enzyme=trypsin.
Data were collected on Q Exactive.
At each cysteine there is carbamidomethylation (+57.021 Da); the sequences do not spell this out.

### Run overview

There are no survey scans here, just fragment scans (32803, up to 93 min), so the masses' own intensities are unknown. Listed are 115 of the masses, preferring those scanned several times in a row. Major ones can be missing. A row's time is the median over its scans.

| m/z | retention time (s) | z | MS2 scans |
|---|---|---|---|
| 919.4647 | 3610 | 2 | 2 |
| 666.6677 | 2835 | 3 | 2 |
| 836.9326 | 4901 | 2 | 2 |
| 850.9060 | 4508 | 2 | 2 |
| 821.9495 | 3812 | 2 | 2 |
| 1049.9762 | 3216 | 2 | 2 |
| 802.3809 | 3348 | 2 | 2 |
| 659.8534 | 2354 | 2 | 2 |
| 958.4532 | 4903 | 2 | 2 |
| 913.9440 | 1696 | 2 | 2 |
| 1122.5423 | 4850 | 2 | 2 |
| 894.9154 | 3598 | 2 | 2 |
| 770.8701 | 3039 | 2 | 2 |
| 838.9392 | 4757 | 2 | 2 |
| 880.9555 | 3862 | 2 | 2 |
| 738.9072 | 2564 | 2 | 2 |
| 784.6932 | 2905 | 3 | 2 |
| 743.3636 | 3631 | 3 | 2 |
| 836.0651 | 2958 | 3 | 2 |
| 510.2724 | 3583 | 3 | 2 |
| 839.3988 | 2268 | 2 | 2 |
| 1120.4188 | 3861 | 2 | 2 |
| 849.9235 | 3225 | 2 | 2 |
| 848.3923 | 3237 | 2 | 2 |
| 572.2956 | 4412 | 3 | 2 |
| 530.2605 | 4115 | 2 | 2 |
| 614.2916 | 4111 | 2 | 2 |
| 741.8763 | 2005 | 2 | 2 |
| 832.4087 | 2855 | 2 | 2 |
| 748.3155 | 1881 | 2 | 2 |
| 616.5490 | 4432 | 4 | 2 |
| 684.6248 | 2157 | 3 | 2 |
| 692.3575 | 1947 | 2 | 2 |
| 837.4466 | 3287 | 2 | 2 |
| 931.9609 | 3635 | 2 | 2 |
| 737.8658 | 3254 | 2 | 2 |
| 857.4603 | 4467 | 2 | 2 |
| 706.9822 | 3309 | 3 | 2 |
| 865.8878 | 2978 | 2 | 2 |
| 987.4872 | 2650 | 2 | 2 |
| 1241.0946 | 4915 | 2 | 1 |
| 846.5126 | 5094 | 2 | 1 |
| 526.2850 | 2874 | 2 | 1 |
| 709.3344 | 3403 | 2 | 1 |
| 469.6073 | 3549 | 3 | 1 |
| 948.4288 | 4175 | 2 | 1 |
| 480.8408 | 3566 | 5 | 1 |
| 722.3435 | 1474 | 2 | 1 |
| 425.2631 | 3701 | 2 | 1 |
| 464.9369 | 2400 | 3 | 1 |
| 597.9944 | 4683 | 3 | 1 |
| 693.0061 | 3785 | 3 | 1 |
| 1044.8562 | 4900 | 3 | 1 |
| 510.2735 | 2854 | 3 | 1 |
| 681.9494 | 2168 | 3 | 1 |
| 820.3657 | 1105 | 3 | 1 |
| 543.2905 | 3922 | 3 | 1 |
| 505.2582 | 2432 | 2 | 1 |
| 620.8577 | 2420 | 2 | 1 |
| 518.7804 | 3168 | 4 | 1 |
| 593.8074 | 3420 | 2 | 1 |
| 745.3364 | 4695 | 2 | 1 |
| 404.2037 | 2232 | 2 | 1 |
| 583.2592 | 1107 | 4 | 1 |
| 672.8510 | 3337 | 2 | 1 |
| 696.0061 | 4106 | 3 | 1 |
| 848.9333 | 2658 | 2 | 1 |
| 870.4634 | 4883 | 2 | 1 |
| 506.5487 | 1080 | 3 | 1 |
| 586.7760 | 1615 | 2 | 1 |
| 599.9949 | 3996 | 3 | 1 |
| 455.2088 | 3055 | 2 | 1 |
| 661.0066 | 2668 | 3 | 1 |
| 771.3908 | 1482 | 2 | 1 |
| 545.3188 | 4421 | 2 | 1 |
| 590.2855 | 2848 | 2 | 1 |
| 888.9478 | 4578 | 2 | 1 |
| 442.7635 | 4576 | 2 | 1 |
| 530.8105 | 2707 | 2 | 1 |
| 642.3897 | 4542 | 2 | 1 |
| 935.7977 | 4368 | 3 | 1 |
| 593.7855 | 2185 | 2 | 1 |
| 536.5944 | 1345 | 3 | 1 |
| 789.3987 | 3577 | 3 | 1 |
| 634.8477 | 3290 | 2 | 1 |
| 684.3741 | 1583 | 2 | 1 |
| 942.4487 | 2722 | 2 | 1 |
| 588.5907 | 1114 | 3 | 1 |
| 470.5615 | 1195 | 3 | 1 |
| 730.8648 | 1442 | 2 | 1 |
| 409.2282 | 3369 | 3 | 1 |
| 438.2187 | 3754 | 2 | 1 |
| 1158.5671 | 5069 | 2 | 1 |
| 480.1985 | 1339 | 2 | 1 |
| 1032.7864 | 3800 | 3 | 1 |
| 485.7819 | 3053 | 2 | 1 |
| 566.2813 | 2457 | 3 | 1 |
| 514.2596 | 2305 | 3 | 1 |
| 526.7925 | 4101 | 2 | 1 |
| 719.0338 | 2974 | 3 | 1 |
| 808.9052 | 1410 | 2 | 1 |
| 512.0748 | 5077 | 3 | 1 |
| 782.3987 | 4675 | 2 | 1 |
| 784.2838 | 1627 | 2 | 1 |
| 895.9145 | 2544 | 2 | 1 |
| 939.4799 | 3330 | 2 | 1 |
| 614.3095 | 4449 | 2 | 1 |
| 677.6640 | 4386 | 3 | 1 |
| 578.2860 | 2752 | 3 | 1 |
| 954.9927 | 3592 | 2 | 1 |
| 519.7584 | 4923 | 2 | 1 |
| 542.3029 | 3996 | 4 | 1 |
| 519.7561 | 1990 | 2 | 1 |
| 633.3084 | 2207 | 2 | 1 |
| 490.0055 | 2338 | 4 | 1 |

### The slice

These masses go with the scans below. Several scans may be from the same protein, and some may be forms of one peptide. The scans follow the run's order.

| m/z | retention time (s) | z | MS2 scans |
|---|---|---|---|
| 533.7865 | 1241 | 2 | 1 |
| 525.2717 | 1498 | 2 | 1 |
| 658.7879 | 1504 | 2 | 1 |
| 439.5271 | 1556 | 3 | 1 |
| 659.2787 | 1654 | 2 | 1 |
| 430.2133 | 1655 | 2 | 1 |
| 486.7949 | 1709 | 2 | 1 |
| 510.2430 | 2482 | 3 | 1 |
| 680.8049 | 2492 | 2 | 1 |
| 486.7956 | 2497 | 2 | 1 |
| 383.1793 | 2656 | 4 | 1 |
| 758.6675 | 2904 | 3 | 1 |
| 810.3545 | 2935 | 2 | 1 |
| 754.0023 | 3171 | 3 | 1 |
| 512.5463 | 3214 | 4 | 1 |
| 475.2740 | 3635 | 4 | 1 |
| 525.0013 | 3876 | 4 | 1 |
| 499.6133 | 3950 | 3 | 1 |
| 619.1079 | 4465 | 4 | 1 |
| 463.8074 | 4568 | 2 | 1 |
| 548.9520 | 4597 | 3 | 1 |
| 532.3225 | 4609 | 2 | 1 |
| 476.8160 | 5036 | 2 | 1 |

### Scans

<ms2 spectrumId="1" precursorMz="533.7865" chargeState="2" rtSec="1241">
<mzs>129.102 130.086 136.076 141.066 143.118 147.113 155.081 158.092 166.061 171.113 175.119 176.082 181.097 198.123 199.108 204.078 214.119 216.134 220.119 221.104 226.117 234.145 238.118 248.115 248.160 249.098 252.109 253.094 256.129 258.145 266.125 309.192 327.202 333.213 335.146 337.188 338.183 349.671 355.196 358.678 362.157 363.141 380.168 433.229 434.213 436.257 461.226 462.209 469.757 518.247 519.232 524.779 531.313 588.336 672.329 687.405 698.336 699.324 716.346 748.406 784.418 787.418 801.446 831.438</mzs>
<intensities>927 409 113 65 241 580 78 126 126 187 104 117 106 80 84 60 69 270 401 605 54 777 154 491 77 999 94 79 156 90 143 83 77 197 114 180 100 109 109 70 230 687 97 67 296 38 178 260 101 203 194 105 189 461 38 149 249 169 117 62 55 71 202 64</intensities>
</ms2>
First choice: QHNVGPTVSK
Reliability: 99%
Interpreted peaks:
mz,ion
129.102,y_1-H2O
130.086,y_1-NH3
147.113,y_1
155.081,int GP
171.113,int PT-CO
181.097,int PT-H2O
199.108,int PT
214.119,int NV
216.134,y_2-H2O
234.145,y_2
238.118,int GPT-H2O
248.115,b_2-H2O
249.098,b_2-NH3
252.109,int HN
256.129,int GPT
266.125,b_2
333.213,y_3
355.196,int VGPT
358.678,b_7-H2O(2+)
362.157,b_3-H2O
363.141,b_3-NH3
380.168,b_3
461.226,b_4-H2O
462.209,b_4-NH3
469.757,y_9(2+)
518.247,b_5-H2O
519.232,b_5-NH3
524.779,precursor-H2O(2+)
531.313,y_5
588.336,y_6
687.405,y_7
716.346,b_7-H2O
784.418,y_8-NH3
801.446,y_8

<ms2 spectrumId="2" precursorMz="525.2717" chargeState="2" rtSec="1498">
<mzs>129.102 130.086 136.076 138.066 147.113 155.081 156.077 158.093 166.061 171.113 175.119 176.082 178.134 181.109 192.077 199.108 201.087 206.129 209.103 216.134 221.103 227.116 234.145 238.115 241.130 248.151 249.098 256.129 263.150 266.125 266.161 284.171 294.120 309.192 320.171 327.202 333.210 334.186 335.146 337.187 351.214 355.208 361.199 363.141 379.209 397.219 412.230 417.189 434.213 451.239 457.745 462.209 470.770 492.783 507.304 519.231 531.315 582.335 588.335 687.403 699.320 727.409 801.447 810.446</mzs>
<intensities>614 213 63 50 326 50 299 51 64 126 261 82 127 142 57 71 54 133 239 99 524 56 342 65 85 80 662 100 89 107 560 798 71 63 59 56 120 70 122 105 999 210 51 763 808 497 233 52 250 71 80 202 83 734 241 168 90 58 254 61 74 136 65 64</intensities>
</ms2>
Against scan 1, the neutral mass is about 17.03 Da lighter. The peaks in common include scan 1's y_1, y_2, y_3, y_5, y_6, y_7 and y_8. Moved by the same mass: that scan's b_2 to 249.098, b_3 to 363.141.
First choice: [Gln->pyro-Glu]-QHNVGPTVSK
Reliability: 99%
Interpreted peaks:
mz,ion
129.102,y_1-H2O
130.086,y_1-NH3
147.113,y_1
216.134,y_2-H2O
221.103,a_2
234.145,y_2
249.098,b_2
256.129,int GPT
266.161,y_5(2+)
333.210,y_3
335.146,a_3
363.141,b_3
434.213,a_4
462.209,b_4
519.231,b_5
531.315,y_5
588.335,y_6
687.403,y_7
699.320,b_7-H2O
801.447,y_8

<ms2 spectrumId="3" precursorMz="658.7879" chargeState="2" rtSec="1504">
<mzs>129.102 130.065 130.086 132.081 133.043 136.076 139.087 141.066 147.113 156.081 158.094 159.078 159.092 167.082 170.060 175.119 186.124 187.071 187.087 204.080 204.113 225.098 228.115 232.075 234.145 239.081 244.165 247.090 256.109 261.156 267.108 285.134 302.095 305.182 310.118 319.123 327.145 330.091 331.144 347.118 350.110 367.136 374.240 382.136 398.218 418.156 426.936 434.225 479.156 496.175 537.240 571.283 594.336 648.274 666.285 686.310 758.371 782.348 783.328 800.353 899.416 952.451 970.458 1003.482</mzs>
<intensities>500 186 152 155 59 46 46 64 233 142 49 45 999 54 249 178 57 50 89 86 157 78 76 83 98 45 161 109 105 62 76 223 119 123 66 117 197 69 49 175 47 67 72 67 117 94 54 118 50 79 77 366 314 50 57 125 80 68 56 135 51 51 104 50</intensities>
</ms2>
First choice: WCAVNDHEASK
Reliability: 99%
Interpreted peaks:
mz,ion
129.102,y_1-H2O
130.086,y_1-NH3
133.043,imm(C(cam))
147.113,y_1
159.092,imm(W)
234.145,y_2
305.182,y_3
319.123,a_2
331.144,int CAV
347.118,b_2
367.136,int NDH
382.136,int DHE
418.156,b_3
434.225,y_4
571.283,y_5
686.310,y_6
782.348,y_7-H2O
783.328,y_7-NH3
800.353,y_7
899.416,y_8
952.451,y_9-H2O
970.458,y_9

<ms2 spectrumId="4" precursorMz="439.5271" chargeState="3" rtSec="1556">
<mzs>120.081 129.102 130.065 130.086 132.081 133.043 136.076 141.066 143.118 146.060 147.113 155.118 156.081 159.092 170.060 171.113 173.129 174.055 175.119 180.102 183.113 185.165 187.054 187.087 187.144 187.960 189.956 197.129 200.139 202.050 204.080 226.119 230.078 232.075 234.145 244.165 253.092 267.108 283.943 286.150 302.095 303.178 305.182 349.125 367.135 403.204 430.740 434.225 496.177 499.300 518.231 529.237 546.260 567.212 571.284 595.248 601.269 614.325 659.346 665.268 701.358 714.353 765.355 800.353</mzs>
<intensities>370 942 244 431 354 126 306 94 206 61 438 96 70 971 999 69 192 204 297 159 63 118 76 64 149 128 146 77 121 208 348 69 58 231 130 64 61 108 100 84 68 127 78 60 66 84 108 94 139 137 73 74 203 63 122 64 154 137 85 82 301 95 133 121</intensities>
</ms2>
Same neutral mass as scan 3, at another charge. The peaks in common include that scan's y_1, y_2, y_3, y_4, y_5 and y_7.
First choice: WCAVNDHEASK
Reliability: 99%
Interpreted peaks:
mz,ion
129.102,y_1-H2O
130.086,y_1-NH3
133.043,imm(C(cam))
147.113,y_1
159.092,imm(W)
234.145,y_2
305.182,y_3
367.135,int NDH
434.225,y_4
496.177,int NDHE
571.284,y_5
800.353,y_7

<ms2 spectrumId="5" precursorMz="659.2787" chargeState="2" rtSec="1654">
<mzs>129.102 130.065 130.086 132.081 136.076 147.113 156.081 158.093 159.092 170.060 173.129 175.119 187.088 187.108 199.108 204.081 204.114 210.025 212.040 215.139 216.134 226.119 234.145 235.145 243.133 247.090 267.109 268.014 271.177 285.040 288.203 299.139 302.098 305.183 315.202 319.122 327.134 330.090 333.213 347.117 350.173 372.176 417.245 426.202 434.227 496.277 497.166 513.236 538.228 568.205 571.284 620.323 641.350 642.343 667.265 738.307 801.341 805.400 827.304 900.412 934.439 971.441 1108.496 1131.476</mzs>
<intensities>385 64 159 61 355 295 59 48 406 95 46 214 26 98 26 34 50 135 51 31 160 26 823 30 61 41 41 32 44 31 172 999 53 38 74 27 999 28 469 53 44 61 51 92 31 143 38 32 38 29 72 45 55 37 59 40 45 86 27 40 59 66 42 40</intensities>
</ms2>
Against scan 3, the neutral mass is about 0.98 Da heavier. Recurring here: scan 3's b_2, y_1, y_2, y_3, y_4 and y_5. Moved by the same mass: that scan's y_7 to 801.341, y_8 to 900.412, y_9 to 971.441.
First choice: WCAVN[Deamidated]DHEASK
Reliability: 98%
Interpreted peaks:
mz,ion
129.102,y_1-H2O
130.086,y_1-NH3
147.113,y_1
159.092,imm(W)
216.134,y_2-H2O
234.145,y_2
305.183,y_3
319.122,a_2
347.117,b_2
434.227,y_4
497.166,int N[Deamidated]DHE
571.284,y_5
801.341,y_7
900.412,y_8
971.441,y_9
1131.476,y_10

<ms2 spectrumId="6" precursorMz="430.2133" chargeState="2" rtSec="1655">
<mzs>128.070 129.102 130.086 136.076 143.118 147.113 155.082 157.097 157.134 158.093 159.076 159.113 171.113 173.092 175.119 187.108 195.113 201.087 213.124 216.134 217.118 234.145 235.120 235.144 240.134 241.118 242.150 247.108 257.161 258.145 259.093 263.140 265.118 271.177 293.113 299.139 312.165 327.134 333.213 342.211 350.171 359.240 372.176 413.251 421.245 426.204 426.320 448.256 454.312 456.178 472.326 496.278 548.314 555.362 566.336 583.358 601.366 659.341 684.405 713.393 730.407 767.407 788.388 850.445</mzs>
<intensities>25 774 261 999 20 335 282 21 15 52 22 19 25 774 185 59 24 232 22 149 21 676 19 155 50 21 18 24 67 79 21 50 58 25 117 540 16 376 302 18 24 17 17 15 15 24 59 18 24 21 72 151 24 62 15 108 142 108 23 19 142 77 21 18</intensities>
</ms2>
First choice: AEYSYVK
Reliability: 95%
Interpreted peaks:
mz,ion
129.102,y_1-H2O
130.086,y_1-NH3
136.076,imm(Y)
147.113,y_1
173.092,a_2
201.087,b_2
350.171,int SYV
496.278,y_4
659.341,y_5
788.388,y_6

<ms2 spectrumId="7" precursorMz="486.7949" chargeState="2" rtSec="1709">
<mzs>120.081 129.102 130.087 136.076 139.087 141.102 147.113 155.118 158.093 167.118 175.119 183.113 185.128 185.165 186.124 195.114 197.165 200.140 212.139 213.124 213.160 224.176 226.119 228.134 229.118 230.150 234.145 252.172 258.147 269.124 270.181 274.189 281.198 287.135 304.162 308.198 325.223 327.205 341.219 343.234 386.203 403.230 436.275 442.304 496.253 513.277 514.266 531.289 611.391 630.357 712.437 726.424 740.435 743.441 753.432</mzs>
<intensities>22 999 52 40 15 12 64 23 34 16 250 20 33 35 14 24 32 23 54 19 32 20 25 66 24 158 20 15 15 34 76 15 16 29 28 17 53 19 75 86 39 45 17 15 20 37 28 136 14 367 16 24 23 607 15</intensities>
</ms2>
First choice: TKLVQVER
Reliability: 99%
Interpreted peaks:
mz,ion
158.093,y_1-NH3
175.119,y_1
185.165,int LV-CO
200.140,int VQ-CO
212.139,b_2-H2O
213.124,b_2-NH3
213.160,int LV
228.134,int VQ
229.118,int VE
230.150,b_2
287.135,y_2-NH3
304.162,y_2
325.223,b_3-H2O
327.205,int VQV
341.219,int LVQ
343.234,b_3
386.203,y_3-NH3
403.230,y_3
436.275,y_7(2+)
442.304,b_4
513.277,y_4-H2O
514.266,y_4-NH3
531.289,y_4
630.357,y_5
743.441,y_6

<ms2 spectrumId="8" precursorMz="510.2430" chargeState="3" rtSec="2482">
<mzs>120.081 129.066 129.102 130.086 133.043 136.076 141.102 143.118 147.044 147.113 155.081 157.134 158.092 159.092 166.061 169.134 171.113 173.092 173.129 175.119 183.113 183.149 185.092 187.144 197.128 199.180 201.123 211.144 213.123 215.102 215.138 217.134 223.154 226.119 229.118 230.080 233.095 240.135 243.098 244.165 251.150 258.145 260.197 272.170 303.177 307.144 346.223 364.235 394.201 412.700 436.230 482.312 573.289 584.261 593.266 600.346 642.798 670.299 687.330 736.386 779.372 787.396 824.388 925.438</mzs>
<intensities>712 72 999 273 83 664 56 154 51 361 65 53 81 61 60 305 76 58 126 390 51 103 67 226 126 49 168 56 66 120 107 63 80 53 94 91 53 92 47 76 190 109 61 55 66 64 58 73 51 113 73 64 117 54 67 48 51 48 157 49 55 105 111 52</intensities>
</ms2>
First choice: FPVEMTHNHNFR
Reliability: 99%
Interpreted peaks:
mz,ion
120.081,imm(F)
158.092,y_1-NH3
175.119,y_1
217.134,a_2
412.700,y_6(2+)
436.230,y_3
573.289,y_4
584.261,y_9-H2O(2+)
593.266,y_9(2+)
642.798,y_10(2+)
670.299,y_5-NH3
687.330,y_5
824.388,y_6
925.438,y_7

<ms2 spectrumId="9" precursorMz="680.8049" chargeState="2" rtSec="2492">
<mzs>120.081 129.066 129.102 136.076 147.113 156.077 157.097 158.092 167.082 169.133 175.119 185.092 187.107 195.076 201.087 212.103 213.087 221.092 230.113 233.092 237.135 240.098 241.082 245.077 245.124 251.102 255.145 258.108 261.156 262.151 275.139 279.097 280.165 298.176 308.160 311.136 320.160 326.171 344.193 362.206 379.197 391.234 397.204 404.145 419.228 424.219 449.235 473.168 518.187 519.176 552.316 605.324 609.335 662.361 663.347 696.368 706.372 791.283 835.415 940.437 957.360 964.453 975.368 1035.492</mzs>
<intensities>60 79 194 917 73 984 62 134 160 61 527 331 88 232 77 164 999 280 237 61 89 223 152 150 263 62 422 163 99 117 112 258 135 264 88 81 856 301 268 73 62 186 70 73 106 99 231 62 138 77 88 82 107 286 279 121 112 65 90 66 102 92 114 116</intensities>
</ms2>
First choice: QEYDESGPSIVH
Reliability: 99%
Interpreted peaks:
mz,ion
136.076,imm(Y)
156.077,y_1
230.113,a_2
237.135,y_2-H2O
240.098,b_2-H2O
241.082,b_2-NH3
255.145,y_2
258.108,b_2
280.165,int PSI-H2O
298.176,int PSI
404.145,b_3-NH3
518.187,b_4-H2O
519.176,b_4-NH3
552.316,y_5
609.335,y_6
696.368,y_7
791.283,b_7-H2O
940.437,y_9
975.368,b_9-H2O

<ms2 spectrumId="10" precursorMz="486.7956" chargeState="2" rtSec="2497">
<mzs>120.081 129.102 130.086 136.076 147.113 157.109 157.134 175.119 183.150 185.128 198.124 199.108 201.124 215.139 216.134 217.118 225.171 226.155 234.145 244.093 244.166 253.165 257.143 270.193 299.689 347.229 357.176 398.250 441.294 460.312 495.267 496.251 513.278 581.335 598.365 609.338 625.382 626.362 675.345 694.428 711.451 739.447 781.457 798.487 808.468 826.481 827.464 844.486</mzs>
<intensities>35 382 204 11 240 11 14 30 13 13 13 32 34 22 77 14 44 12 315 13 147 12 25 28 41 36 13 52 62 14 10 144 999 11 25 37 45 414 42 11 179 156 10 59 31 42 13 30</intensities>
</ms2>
First choice: RIQDILSK
Reliability: 99%
Interpreted peaks:
mz,ion
129.102,y_1-H2O
130.086,y_1-NH3
147.113,y_1
201.124,int LS
216.134,y_2-H2O
217.118,y_2-NH3
234.145,y_2
244.093,int QD
253.165,b_2-NH3
257.143,b_4(2+)
270.193,b_2
347.229,y_3
357.176,int IQD
398.250,b_3
460.312,y_4
495.267,b_4-H2O
496.251,b_4-NH3
513.278,b_4
598.365,a_5
609.338,b_5-NH3
626.362,b_5
711.451,a_6
739.447,b_6
798.487,a_7
808.468,b_7-H2O
826.481,b_7

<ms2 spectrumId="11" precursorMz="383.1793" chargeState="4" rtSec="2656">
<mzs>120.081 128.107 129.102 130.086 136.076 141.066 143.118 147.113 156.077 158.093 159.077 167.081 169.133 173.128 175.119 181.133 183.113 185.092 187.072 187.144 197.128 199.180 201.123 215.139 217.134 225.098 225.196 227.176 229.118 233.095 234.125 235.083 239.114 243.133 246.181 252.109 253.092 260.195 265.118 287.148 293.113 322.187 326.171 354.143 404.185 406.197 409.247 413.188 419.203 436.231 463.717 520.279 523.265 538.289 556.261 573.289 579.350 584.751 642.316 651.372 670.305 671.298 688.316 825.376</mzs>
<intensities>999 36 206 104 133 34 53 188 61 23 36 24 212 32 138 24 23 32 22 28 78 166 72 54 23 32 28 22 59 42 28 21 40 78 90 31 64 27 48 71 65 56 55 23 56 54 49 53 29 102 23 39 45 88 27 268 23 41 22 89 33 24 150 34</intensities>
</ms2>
Relative to scan 8, this peptide measures about 0.98 Da heavier. Shared peaks include scan 8's y_1, y_3 and y_4. Moved by the same mass, divided by the ion's charge: scan 8's y_5 to 688.316, y_6 to 825.376, y_6(2+) to 413.188.
First choice: FPVEMTHN[Deamidated]HNFR
Reliability: 99%
Interpreted peaks:
mz,ion
120.081,imm(F)
158.093,y_1-NH3
169.133,int PV-CO
175.119,y_1
197.128,int PV
201.123,int VE-CO
217.134,a_2
225.098,int HN[Deamidated]-CO
229.118,int VE
233.095,int MT
239.114,int TH
252.109,int HN
253.092,int HN[Deamidated]
287.148,y_4(2+)
322.187,y_2
326.171,int PVE
354.143,int THN[Deamidated]
413.188,y_6(2+)
419.203,y_3-NH3
436.231,y_3
463.717,y_7(2+)
556.261,y_4-NH3
573.289,y_4
584.751,y_9-H2O(2+)
688.316,y_5
825.376,y_6

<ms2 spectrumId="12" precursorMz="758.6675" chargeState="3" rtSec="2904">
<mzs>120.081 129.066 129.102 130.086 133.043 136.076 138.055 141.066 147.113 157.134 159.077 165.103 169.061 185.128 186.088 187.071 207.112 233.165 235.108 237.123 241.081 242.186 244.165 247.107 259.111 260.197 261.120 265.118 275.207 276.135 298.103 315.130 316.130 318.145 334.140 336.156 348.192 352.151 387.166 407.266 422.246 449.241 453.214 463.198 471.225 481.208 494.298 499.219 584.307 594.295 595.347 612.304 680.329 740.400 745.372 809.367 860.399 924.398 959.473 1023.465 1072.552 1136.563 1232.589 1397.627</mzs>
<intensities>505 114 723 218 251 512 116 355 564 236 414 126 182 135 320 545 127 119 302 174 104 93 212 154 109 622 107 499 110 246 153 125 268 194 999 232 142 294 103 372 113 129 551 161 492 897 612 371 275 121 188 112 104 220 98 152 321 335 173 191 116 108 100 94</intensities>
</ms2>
First choice: GEGQEFQTTCLVDEEEM[Oxidation]KK
Reliability: 98%
Interpreted peaks:
mz,ion
120.081,imm(F)
129.102,y_1-H2O
130.086,y_1-NH3
133.043,imm(C(cam))
147.113,y_1
159.077,a_2
169.061,b_2-H2O
187.071,b_2
275.207,y_2
315.130,int EGQ
422.246,y_3
680.329,y_5
745.372,y_6-CH4SO
809.367,y_6
860.399,y_7-CH4SO
924.398,y_7
959.473,y_8-CH4SO
1023.465,y_8
1072.552,y_9-CH4SO
1232.589,y_10-CH4SO
1397.627,y_11

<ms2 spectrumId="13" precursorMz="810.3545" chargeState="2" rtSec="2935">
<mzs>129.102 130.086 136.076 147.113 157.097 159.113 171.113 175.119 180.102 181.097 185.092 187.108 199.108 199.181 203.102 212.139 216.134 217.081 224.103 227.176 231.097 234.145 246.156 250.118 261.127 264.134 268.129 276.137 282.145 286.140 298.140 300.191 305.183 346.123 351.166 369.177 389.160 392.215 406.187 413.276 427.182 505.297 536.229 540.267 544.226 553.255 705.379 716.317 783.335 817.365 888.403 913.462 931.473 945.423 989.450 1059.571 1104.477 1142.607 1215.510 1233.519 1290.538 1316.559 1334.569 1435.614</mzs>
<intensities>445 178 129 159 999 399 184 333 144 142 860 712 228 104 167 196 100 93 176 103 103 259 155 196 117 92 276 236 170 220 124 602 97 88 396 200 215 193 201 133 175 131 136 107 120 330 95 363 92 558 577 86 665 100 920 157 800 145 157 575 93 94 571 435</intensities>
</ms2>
First choice: SPTTEDTATYFCAR
Reliability: 99%
Interpreted peaks:
mz,ion
136.076,imm(Y)
157.097,a_2
171.113,int PT-CO
175.119,y_1
181.097,int PT-H2O
185.092,b_2
199.108,int PT
203.102,int TT
217.081,int DT
231.097,int TE
246.156,y_2
268.129,b_3-H2O
286.140,b_3
346.123,int TED
369.177,b_4-H2O
389.160,y_3-NH3
406.187,y_3
536.229,y_4-NH3
544.226,y_9-NH3(2+)
553.255,y_4
716.317,y_5
817.365,y_6
888.403,y_7
989.450,y_8
1104.477,y_9
1215.510,y_10-H2O
1233.519,y_10
1316.559,y_11-H2O
1334.569,y_11
1435.614,y_12

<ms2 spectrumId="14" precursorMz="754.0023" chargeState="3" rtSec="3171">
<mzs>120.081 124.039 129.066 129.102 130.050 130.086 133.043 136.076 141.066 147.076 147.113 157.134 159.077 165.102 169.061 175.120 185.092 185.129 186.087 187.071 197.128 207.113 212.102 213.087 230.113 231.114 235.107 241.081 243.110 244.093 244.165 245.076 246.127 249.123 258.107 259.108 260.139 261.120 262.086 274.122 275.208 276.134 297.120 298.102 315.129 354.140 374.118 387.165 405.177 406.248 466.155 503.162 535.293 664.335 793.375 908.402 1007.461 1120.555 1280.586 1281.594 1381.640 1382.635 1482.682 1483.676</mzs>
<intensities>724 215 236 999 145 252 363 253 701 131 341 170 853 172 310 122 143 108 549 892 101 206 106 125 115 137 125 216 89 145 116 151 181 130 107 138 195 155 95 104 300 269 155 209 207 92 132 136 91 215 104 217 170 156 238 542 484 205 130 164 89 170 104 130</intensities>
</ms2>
First choice: GEGQEFQTTCLVDEEEMKK selected as M+2
Reliability: 85%
Other possibilities: GEGQEFQ[Deamidated]TTCLVDEEEMKK selected as M+1 - 10%
Interpreted peaks, assuming the first:
mz,ion
120.081,imm(F)
129.102,y_1-H2O
130.086,y_1-NH3
133.043,imm(C(cam))
147.113,y_1
159.077,a_2
169.061,b_2-H2O
186.087,int GQ
187.071,b_2
212.102,int QT-H2O
230.113,int QT
244.093,b_3
245.076,int DE
246.127,int CL-CO
258.107,int QE
262.086,int TC
274.122,int CL
275.208,y_2
276.134,int FQ
297.120,int EGQ-H2O
315.129,int EGQ
354.140,b_4-H2O
374.118,int DEE
387.165,int QEF-H2O
405.177,int QEF
406.248,y_3
503.162,int DEEE
535.293,y_4
664.335,y_5
793.375,y_6
908.402,y_7
1120.555,y_9
1280.586,y_10
1281.594,y_10 M+1
1381.640,y_11
1382.635,y_11 M+1
1482.682,y_12
1483.676,y_12 M+1

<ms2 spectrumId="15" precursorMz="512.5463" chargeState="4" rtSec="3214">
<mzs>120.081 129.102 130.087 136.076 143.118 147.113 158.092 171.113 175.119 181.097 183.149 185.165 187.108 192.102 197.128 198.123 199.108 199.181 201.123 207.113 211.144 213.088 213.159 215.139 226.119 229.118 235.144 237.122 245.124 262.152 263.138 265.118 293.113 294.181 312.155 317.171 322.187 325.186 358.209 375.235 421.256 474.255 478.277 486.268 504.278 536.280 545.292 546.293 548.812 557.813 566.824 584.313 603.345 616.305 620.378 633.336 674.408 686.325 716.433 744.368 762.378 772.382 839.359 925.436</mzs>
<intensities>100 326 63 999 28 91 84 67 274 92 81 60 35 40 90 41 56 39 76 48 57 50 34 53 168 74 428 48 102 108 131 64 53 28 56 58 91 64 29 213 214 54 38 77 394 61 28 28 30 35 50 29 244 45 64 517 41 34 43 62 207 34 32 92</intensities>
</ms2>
First choice: YTKKVPQVSTPTLVEISR selected as M+1
Reliability: 99%
Interpreted peaks:
mz,ion
136.076,imm(Y)
158.092,y_1-NH3
171.113,int TP-CO
175.119,y_1
181.097,int TP-H2O
185.165,int LV-CO
187.108,int VS
197.128,int VP
198.123,int PQ-CO
199.108,int TP
201.123,int IS
213.159,int LV
215.139,int TL
226.119,int PQ
229.118,int VE
237.122,a_2
245.124,y_2-NH3
262.152,y_2
265.118,b_2
325.186,int VPQ
358.209,y_3-NH3
375.235,y_3
486.268,y_4-H2O
504.278,y_4
557.813,b_10-H2O(2+)
566.824,b_10(2+)
603.345,y_5
620.378,b_5
716.433,y_6

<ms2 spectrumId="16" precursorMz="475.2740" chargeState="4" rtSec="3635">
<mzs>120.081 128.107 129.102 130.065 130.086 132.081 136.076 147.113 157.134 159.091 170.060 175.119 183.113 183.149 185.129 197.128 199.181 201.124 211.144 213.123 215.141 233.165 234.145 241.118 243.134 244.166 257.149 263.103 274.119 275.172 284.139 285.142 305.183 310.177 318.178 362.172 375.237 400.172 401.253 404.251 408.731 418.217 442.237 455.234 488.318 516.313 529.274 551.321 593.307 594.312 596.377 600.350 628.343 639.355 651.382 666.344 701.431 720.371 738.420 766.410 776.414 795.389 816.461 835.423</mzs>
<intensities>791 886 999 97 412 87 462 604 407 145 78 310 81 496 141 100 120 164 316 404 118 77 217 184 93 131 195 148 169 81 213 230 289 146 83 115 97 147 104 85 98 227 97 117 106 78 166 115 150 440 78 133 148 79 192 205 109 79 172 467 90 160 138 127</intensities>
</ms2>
First choice: IRGDSVLLEVDGKEVLR
Reliability: 90%
Interpreted peaks:
mz,ion
175.119,y_1
408.731,y_7(2+)
442.237,b_4
516.313,y_4
529.274,b_5
600.350,a_6
628.343,b_6
701.431,y_6
816.461,y_7

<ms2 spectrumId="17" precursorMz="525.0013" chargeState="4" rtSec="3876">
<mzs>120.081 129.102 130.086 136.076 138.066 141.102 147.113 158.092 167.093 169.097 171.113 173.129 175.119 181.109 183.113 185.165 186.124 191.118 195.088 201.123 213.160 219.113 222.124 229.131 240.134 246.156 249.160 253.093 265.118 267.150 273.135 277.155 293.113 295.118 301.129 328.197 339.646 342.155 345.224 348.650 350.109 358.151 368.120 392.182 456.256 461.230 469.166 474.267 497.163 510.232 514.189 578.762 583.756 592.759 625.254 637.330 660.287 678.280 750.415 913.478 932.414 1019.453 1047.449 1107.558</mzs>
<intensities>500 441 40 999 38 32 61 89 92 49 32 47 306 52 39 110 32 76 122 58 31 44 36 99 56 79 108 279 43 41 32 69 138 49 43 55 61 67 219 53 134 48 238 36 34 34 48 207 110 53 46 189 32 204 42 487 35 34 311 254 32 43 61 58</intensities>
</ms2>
First choice: HDDEKAFFGHYLYEVAR
Reliability: 99%
Interpreted peaks:
mz,ion
120.081,imm(F)
136.076,imm(Y)
158.092,y_1-NH3
167.093,int GH-CO
171.113,int VA
175.119,y_1
191.118,int AF-CO
195.088,int GH
219.113,int AF
229.131,y_2-NH3
246.156,y_2
249.160,int YL-CO
253.093,b_2
265.118,int YE-CO
273.135,int HY-CO
277.155,int YL
293.113,int YE
301.129,int HY
328.197,y_3-NH3
339.646,b_6-H2O(2+)
342.155,int FGH
345.224,y_3
348.650,b_6(2+)
350.109,b_3-H2O
358.151,int GHY
368.120,b_3
392.182,int YEV
456.256,y_4-H2O
469.166,a_4
474.267,y_4
497.163,b_4
583.756,b_10-H2O(2+)
592.759,b_10(2+)
625.254,b_5
637.330,y_5
678.280,b_6-H2O
750.415,y_6
913.478,y_7
1019.453,a_9
1047.449,b_9
1107.558,y_9

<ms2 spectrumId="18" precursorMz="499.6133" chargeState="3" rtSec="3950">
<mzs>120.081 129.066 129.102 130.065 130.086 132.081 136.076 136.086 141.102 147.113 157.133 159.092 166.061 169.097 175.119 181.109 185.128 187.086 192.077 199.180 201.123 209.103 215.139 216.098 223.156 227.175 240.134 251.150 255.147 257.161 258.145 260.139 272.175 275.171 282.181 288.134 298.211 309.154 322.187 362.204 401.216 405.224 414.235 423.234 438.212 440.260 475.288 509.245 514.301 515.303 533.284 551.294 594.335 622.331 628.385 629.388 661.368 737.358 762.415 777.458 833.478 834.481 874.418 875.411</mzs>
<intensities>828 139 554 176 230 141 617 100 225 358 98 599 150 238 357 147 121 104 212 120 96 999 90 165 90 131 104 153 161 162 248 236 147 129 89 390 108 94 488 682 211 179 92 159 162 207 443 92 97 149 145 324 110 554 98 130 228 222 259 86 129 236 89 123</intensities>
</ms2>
First choice: AHITQALTWLSQK
Reliability: 99%
Interpreted peaks:
mz,ion
129.102,y_1-H2O
130.086,y_1-NH3
147.113,y_1
157.133,int AL-CO
159.092,imm(W)
181.109,a_2
185.128,int AL
201.123,int LS
209.103,b_2
215.139,int IT
216.098,int SQ
223.156,int HI-CO
251.150,int HI
257.161,y_2-H2O
258.145,y_2-NH3
260.139,int TW-CO
275.171,y_2
288.134,int TW
322.187,b_3
362.204,y_3
401.216,int LTW
405.224,b_4-H2O
414.235,int ITQA
423.234,b_4
475.288,y_4
514.301,int LTWL
533.284,b_5-H2O
551.294,b_5
594.335,a_6
622.331,b_6
661.368,y_5
762.415,y_6

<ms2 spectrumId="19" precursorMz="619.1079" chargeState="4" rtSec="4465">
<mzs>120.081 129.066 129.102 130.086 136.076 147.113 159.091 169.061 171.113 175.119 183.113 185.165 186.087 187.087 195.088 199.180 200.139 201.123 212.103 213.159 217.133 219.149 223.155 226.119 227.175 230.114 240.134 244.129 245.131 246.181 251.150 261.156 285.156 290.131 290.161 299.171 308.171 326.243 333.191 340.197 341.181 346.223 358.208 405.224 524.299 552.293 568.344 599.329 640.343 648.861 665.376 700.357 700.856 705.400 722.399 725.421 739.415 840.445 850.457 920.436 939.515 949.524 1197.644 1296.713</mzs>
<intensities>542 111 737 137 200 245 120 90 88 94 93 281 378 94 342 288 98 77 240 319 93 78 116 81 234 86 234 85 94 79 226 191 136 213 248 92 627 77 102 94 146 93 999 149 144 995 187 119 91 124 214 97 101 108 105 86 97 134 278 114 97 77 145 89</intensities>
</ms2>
First choice: HGIPFLGQVLLVDEKEKPIPNK selected as M+2
Reliability: 99%
Interpreted peaks:
mz,ion
120.081,imm(F)
129.102,y_1-H2O
130.086,y_1-NH3
147.113,y_1
171.113,int GI
185.165,int VL-CO
186.087,int GQ
195.088,b_2
199.180,int LL-CO
212.103,int PN
213.159,int VL
217.133,int PF-CO
227.175,int LL
244.129,y_2-NH3
245.131,int PF
261.156,y_2
285.156,int GQV
290.161,b_3-H2O
299.171,int LGQ
308.171,b_3
326.243,int VLL
333.191,b_6(2+)
340.197,y_3-H2O
341.181,y_3-NH3
358.208,y_3
405.224,b_4
524.299,a_5
552.293,b_5
568.344,y_5
599.329,y_10(2+)
640.343,y_11-NH3(2+)
648.861,y_11(2+)
665.376,b_6
705.400,y_12(2+)
722.399,b_7
850.457,b_8
949.524,b_9
1197.644,y_10
1296.713,y_11

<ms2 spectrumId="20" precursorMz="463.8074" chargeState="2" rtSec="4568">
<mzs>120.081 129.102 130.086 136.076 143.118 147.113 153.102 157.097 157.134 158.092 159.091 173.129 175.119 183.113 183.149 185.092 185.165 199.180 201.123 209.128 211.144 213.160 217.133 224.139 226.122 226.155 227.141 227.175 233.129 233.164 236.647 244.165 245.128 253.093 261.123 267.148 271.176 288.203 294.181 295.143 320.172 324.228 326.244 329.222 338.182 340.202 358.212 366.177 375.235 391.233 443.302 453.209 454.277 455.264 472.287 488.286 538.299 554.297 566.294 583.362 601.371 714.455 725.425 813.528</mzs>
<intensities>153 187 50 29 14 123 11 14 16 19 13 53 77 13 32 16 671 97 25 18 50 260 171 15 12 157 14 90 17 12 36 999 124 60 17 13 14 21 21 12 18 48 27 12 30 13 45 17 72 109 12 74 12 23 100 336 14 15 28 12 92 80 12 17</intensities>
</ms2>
First choice: LVILPFPK
Reliability: 99%
Interpreted peaks:
mz,ion
120.081,imm(F)
129.102,y_1-H2O
130.086,y_1-NH3
147.113,y_1
183.149,int LP-CO
185.165,a_2
199.180,int IL-CO
211.144,int LP
213.160,b_2
217.133,int PF-CO
226.155,y_2-H2O
227.141,y_2-NH3
227.175,int IL
244.165,y_2
245.128,int PF
324.228,int ILP
326.244,b_3
358.212,int LPF
391.233,y_3
455.264,int LPFP
488.286,y_4
601.371,y_5
714.455,y_6
813.528,y_7

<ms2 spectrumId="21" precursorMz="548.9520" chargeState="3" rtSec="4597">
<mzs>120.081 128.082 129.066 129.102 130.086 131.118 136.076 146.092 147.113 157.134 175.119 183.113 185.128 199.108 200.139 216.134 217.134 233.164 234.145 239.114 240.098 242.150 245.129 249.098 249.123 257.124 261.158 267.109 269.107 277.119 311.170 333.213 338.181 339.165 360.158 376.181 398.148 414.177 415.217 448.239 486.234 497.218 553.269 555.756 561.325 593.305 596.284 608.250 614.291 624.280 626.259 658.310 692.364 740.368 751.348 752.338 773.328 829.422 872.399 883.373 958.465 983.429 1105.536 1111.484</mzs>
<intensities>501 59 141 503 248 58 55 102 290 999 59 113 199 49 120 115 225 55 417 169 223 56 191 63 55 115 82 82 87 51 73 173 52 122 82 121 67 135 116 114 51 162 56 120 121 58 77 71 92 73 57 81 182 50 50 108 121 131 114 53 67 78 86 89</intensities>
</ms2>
First choice: ALQQVFEHMLDVSK
Reliability: 99%
Interpreted peaks:
mz,ion
120.081,imm(F)
129.102,y_1-H2O
130.086,y_1-NH3
147.113,y_1
157.134,a_2
185.128,b_2
216.134,y_2-H2O
234.145,y_2
239.114,int EH-CO
242.150,int LQ
249.098,int EH-H2O
249.123,int FE-CO
257.124,int QQ
267.109,int EH
269.107,int HM
277.119,int FE
333.213,y_3
360.158,int MLD
398.148,int EHM
414.177,int FEH
415.217,y_7(2+)
448.239,y_4
497.218,int HMLD
553.269,y_9(2+)
561.325,y_5
692.364,y_6
829.422,y_7
958.465,y_8
1105.536,y_9

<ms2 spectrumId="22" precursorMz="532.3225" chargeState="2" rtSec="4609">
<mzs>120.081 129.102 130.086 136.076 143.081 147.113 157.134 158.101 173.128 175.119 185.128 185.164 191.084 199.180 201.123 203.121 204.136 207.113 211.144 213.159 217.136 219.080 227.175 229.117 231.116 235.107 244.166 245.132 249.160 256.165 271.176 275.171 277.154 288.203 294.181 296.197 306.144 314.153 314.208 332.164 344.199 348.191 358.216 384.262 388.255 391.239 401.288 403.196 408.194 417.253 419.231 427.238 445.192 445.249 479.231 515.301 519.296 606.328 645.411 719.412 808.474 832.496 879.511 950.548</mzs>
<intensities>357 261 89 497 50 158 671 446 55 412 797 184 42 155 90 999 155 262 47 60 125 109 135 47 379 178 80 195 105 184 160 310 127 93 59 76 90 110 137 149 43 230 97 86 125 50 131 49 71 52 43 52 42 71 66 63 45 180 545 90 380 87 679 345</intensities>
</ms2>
First choice: LAAYLMLIR
Reliability: 99%
Interpreted peaks:
mz,ion
136.076,imm(Y)
143.081,int AA
157.134,a_2
175.119,y_1
185.128,b_2
199.180,int LI-CO
207.113,int AY-CO
217.136,int LM-CO
227.175,int LI
235.107,int AY
245.132,int LM
249.160,int YL-CO
256.165,b_3
271.176,y_2-NH3
277.154,int YL
288.203,y_2
306.144,int AAY
348.191,int AYL
358.216,int LML
384.262,y_3-NH3
401.288,y_3
408.194,int YLM
419.231,b_4
479.231,int AYLM
515.301,y_4-NH3
645.411,y_5
808.474,y_6
879.511,y_7
950.548,y_8

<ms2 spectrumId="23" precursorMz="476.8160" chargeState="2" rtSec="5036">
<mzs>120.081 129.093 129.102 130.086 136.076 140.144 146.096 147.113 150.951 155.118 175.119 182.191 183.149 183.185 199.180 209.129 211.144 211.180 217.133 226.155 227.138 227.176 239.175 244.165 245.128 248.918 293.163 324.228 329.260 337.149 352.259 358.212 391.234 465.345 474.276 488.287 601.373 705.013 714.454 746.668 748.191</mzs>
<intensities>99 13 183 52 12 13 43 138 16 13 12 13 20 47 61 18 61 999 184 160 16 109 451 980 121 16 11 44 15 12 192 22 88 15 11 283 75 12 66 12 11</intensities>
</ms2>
Against scan 20, this peptide measures about 26.02 Da heavier. Shared peaks include scan 20's y_1, y_2, y_3, y_4, y_5 and y_6. Shifted by that mass: scan 20's b_2 to 239.175, b_3 to 352.259.
First choice: [Delta:H(2)C(2)]-LVILPFPK
Reliability: 90%
Interpreted peaks:
mz,ion
120.081,imm(F)
129.102,y_1-H2O
130.086,y_1-NH3
147.113,y_1
183.149,int LP-CO
199.180,int IL-CO
211.144,int LP
211.180,a_2
217.133,int PF-CO
226.155,y_2-H2O
227.138,y_2-NH3
227.176,int IL
239.175,b_2
244.165,y_2
245.128,int PF
324.228,int ILP
352.259,b_3
358.212,int LPF
391.234,y_3
465.345,b_4
488.287,y_4
601.373,y_5
714.454,y_6

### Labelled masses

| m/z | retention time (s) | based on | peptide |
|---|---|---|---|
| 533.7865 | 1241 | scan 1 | QHNVGPTVSK |
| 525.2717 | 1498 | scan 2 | [Gln->pyro-Glu]-QHNVGPTVSK |
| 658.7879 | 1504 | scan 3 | WCAVNDHEASK |
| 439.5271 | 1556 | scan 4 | WCAVNDHEASK |
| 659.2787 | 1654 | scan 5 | WCAVN[Deamidated]DHEASK |
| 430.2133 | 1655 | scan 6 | AEYSYVK |
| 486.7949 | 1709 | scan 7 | TKLVQVER |
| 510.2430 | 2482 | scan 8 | FPVEMTHNHNFR |
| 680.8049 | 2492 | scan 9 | QEYDESGPSIVH |
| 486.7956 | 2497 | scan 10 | RIQDILSK |
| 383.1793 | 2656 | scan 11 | FPVEMTHN[Deamidated]HNFR |
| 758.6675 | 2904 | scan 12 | GEGQEFQTTCLVDEEEM[Oxidation]KK |
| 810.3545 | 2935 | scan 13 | SPTTEDTATYFCAR |
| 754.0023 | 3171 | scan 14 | GEGQEFQTTCLVDEEEMKK selected as M+2 |
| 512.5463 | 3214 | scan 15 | YTKKVPQVSTPTLVEISR selected as M+1 |
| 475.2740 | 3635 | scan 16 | IRGDSVLLEVDGKEVLR |
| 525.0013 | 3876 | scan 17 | HDDEKAFFGHYLYEVAR |
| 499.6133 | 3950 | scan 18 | AHITQALTWLSQK |
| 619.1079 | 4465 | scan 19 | HGIPFLGQVLLVDEKEKPIPNK selected as M+2 |
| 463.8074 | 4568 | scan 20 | LVILPFPK |
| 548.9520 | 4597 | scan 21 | ALQQVFEHMLDVSK |
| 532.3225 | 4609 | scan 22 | LAAYLMLIR |
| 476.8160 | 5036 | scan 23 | [Delta:H(2)C(2)]-LVILPFPK |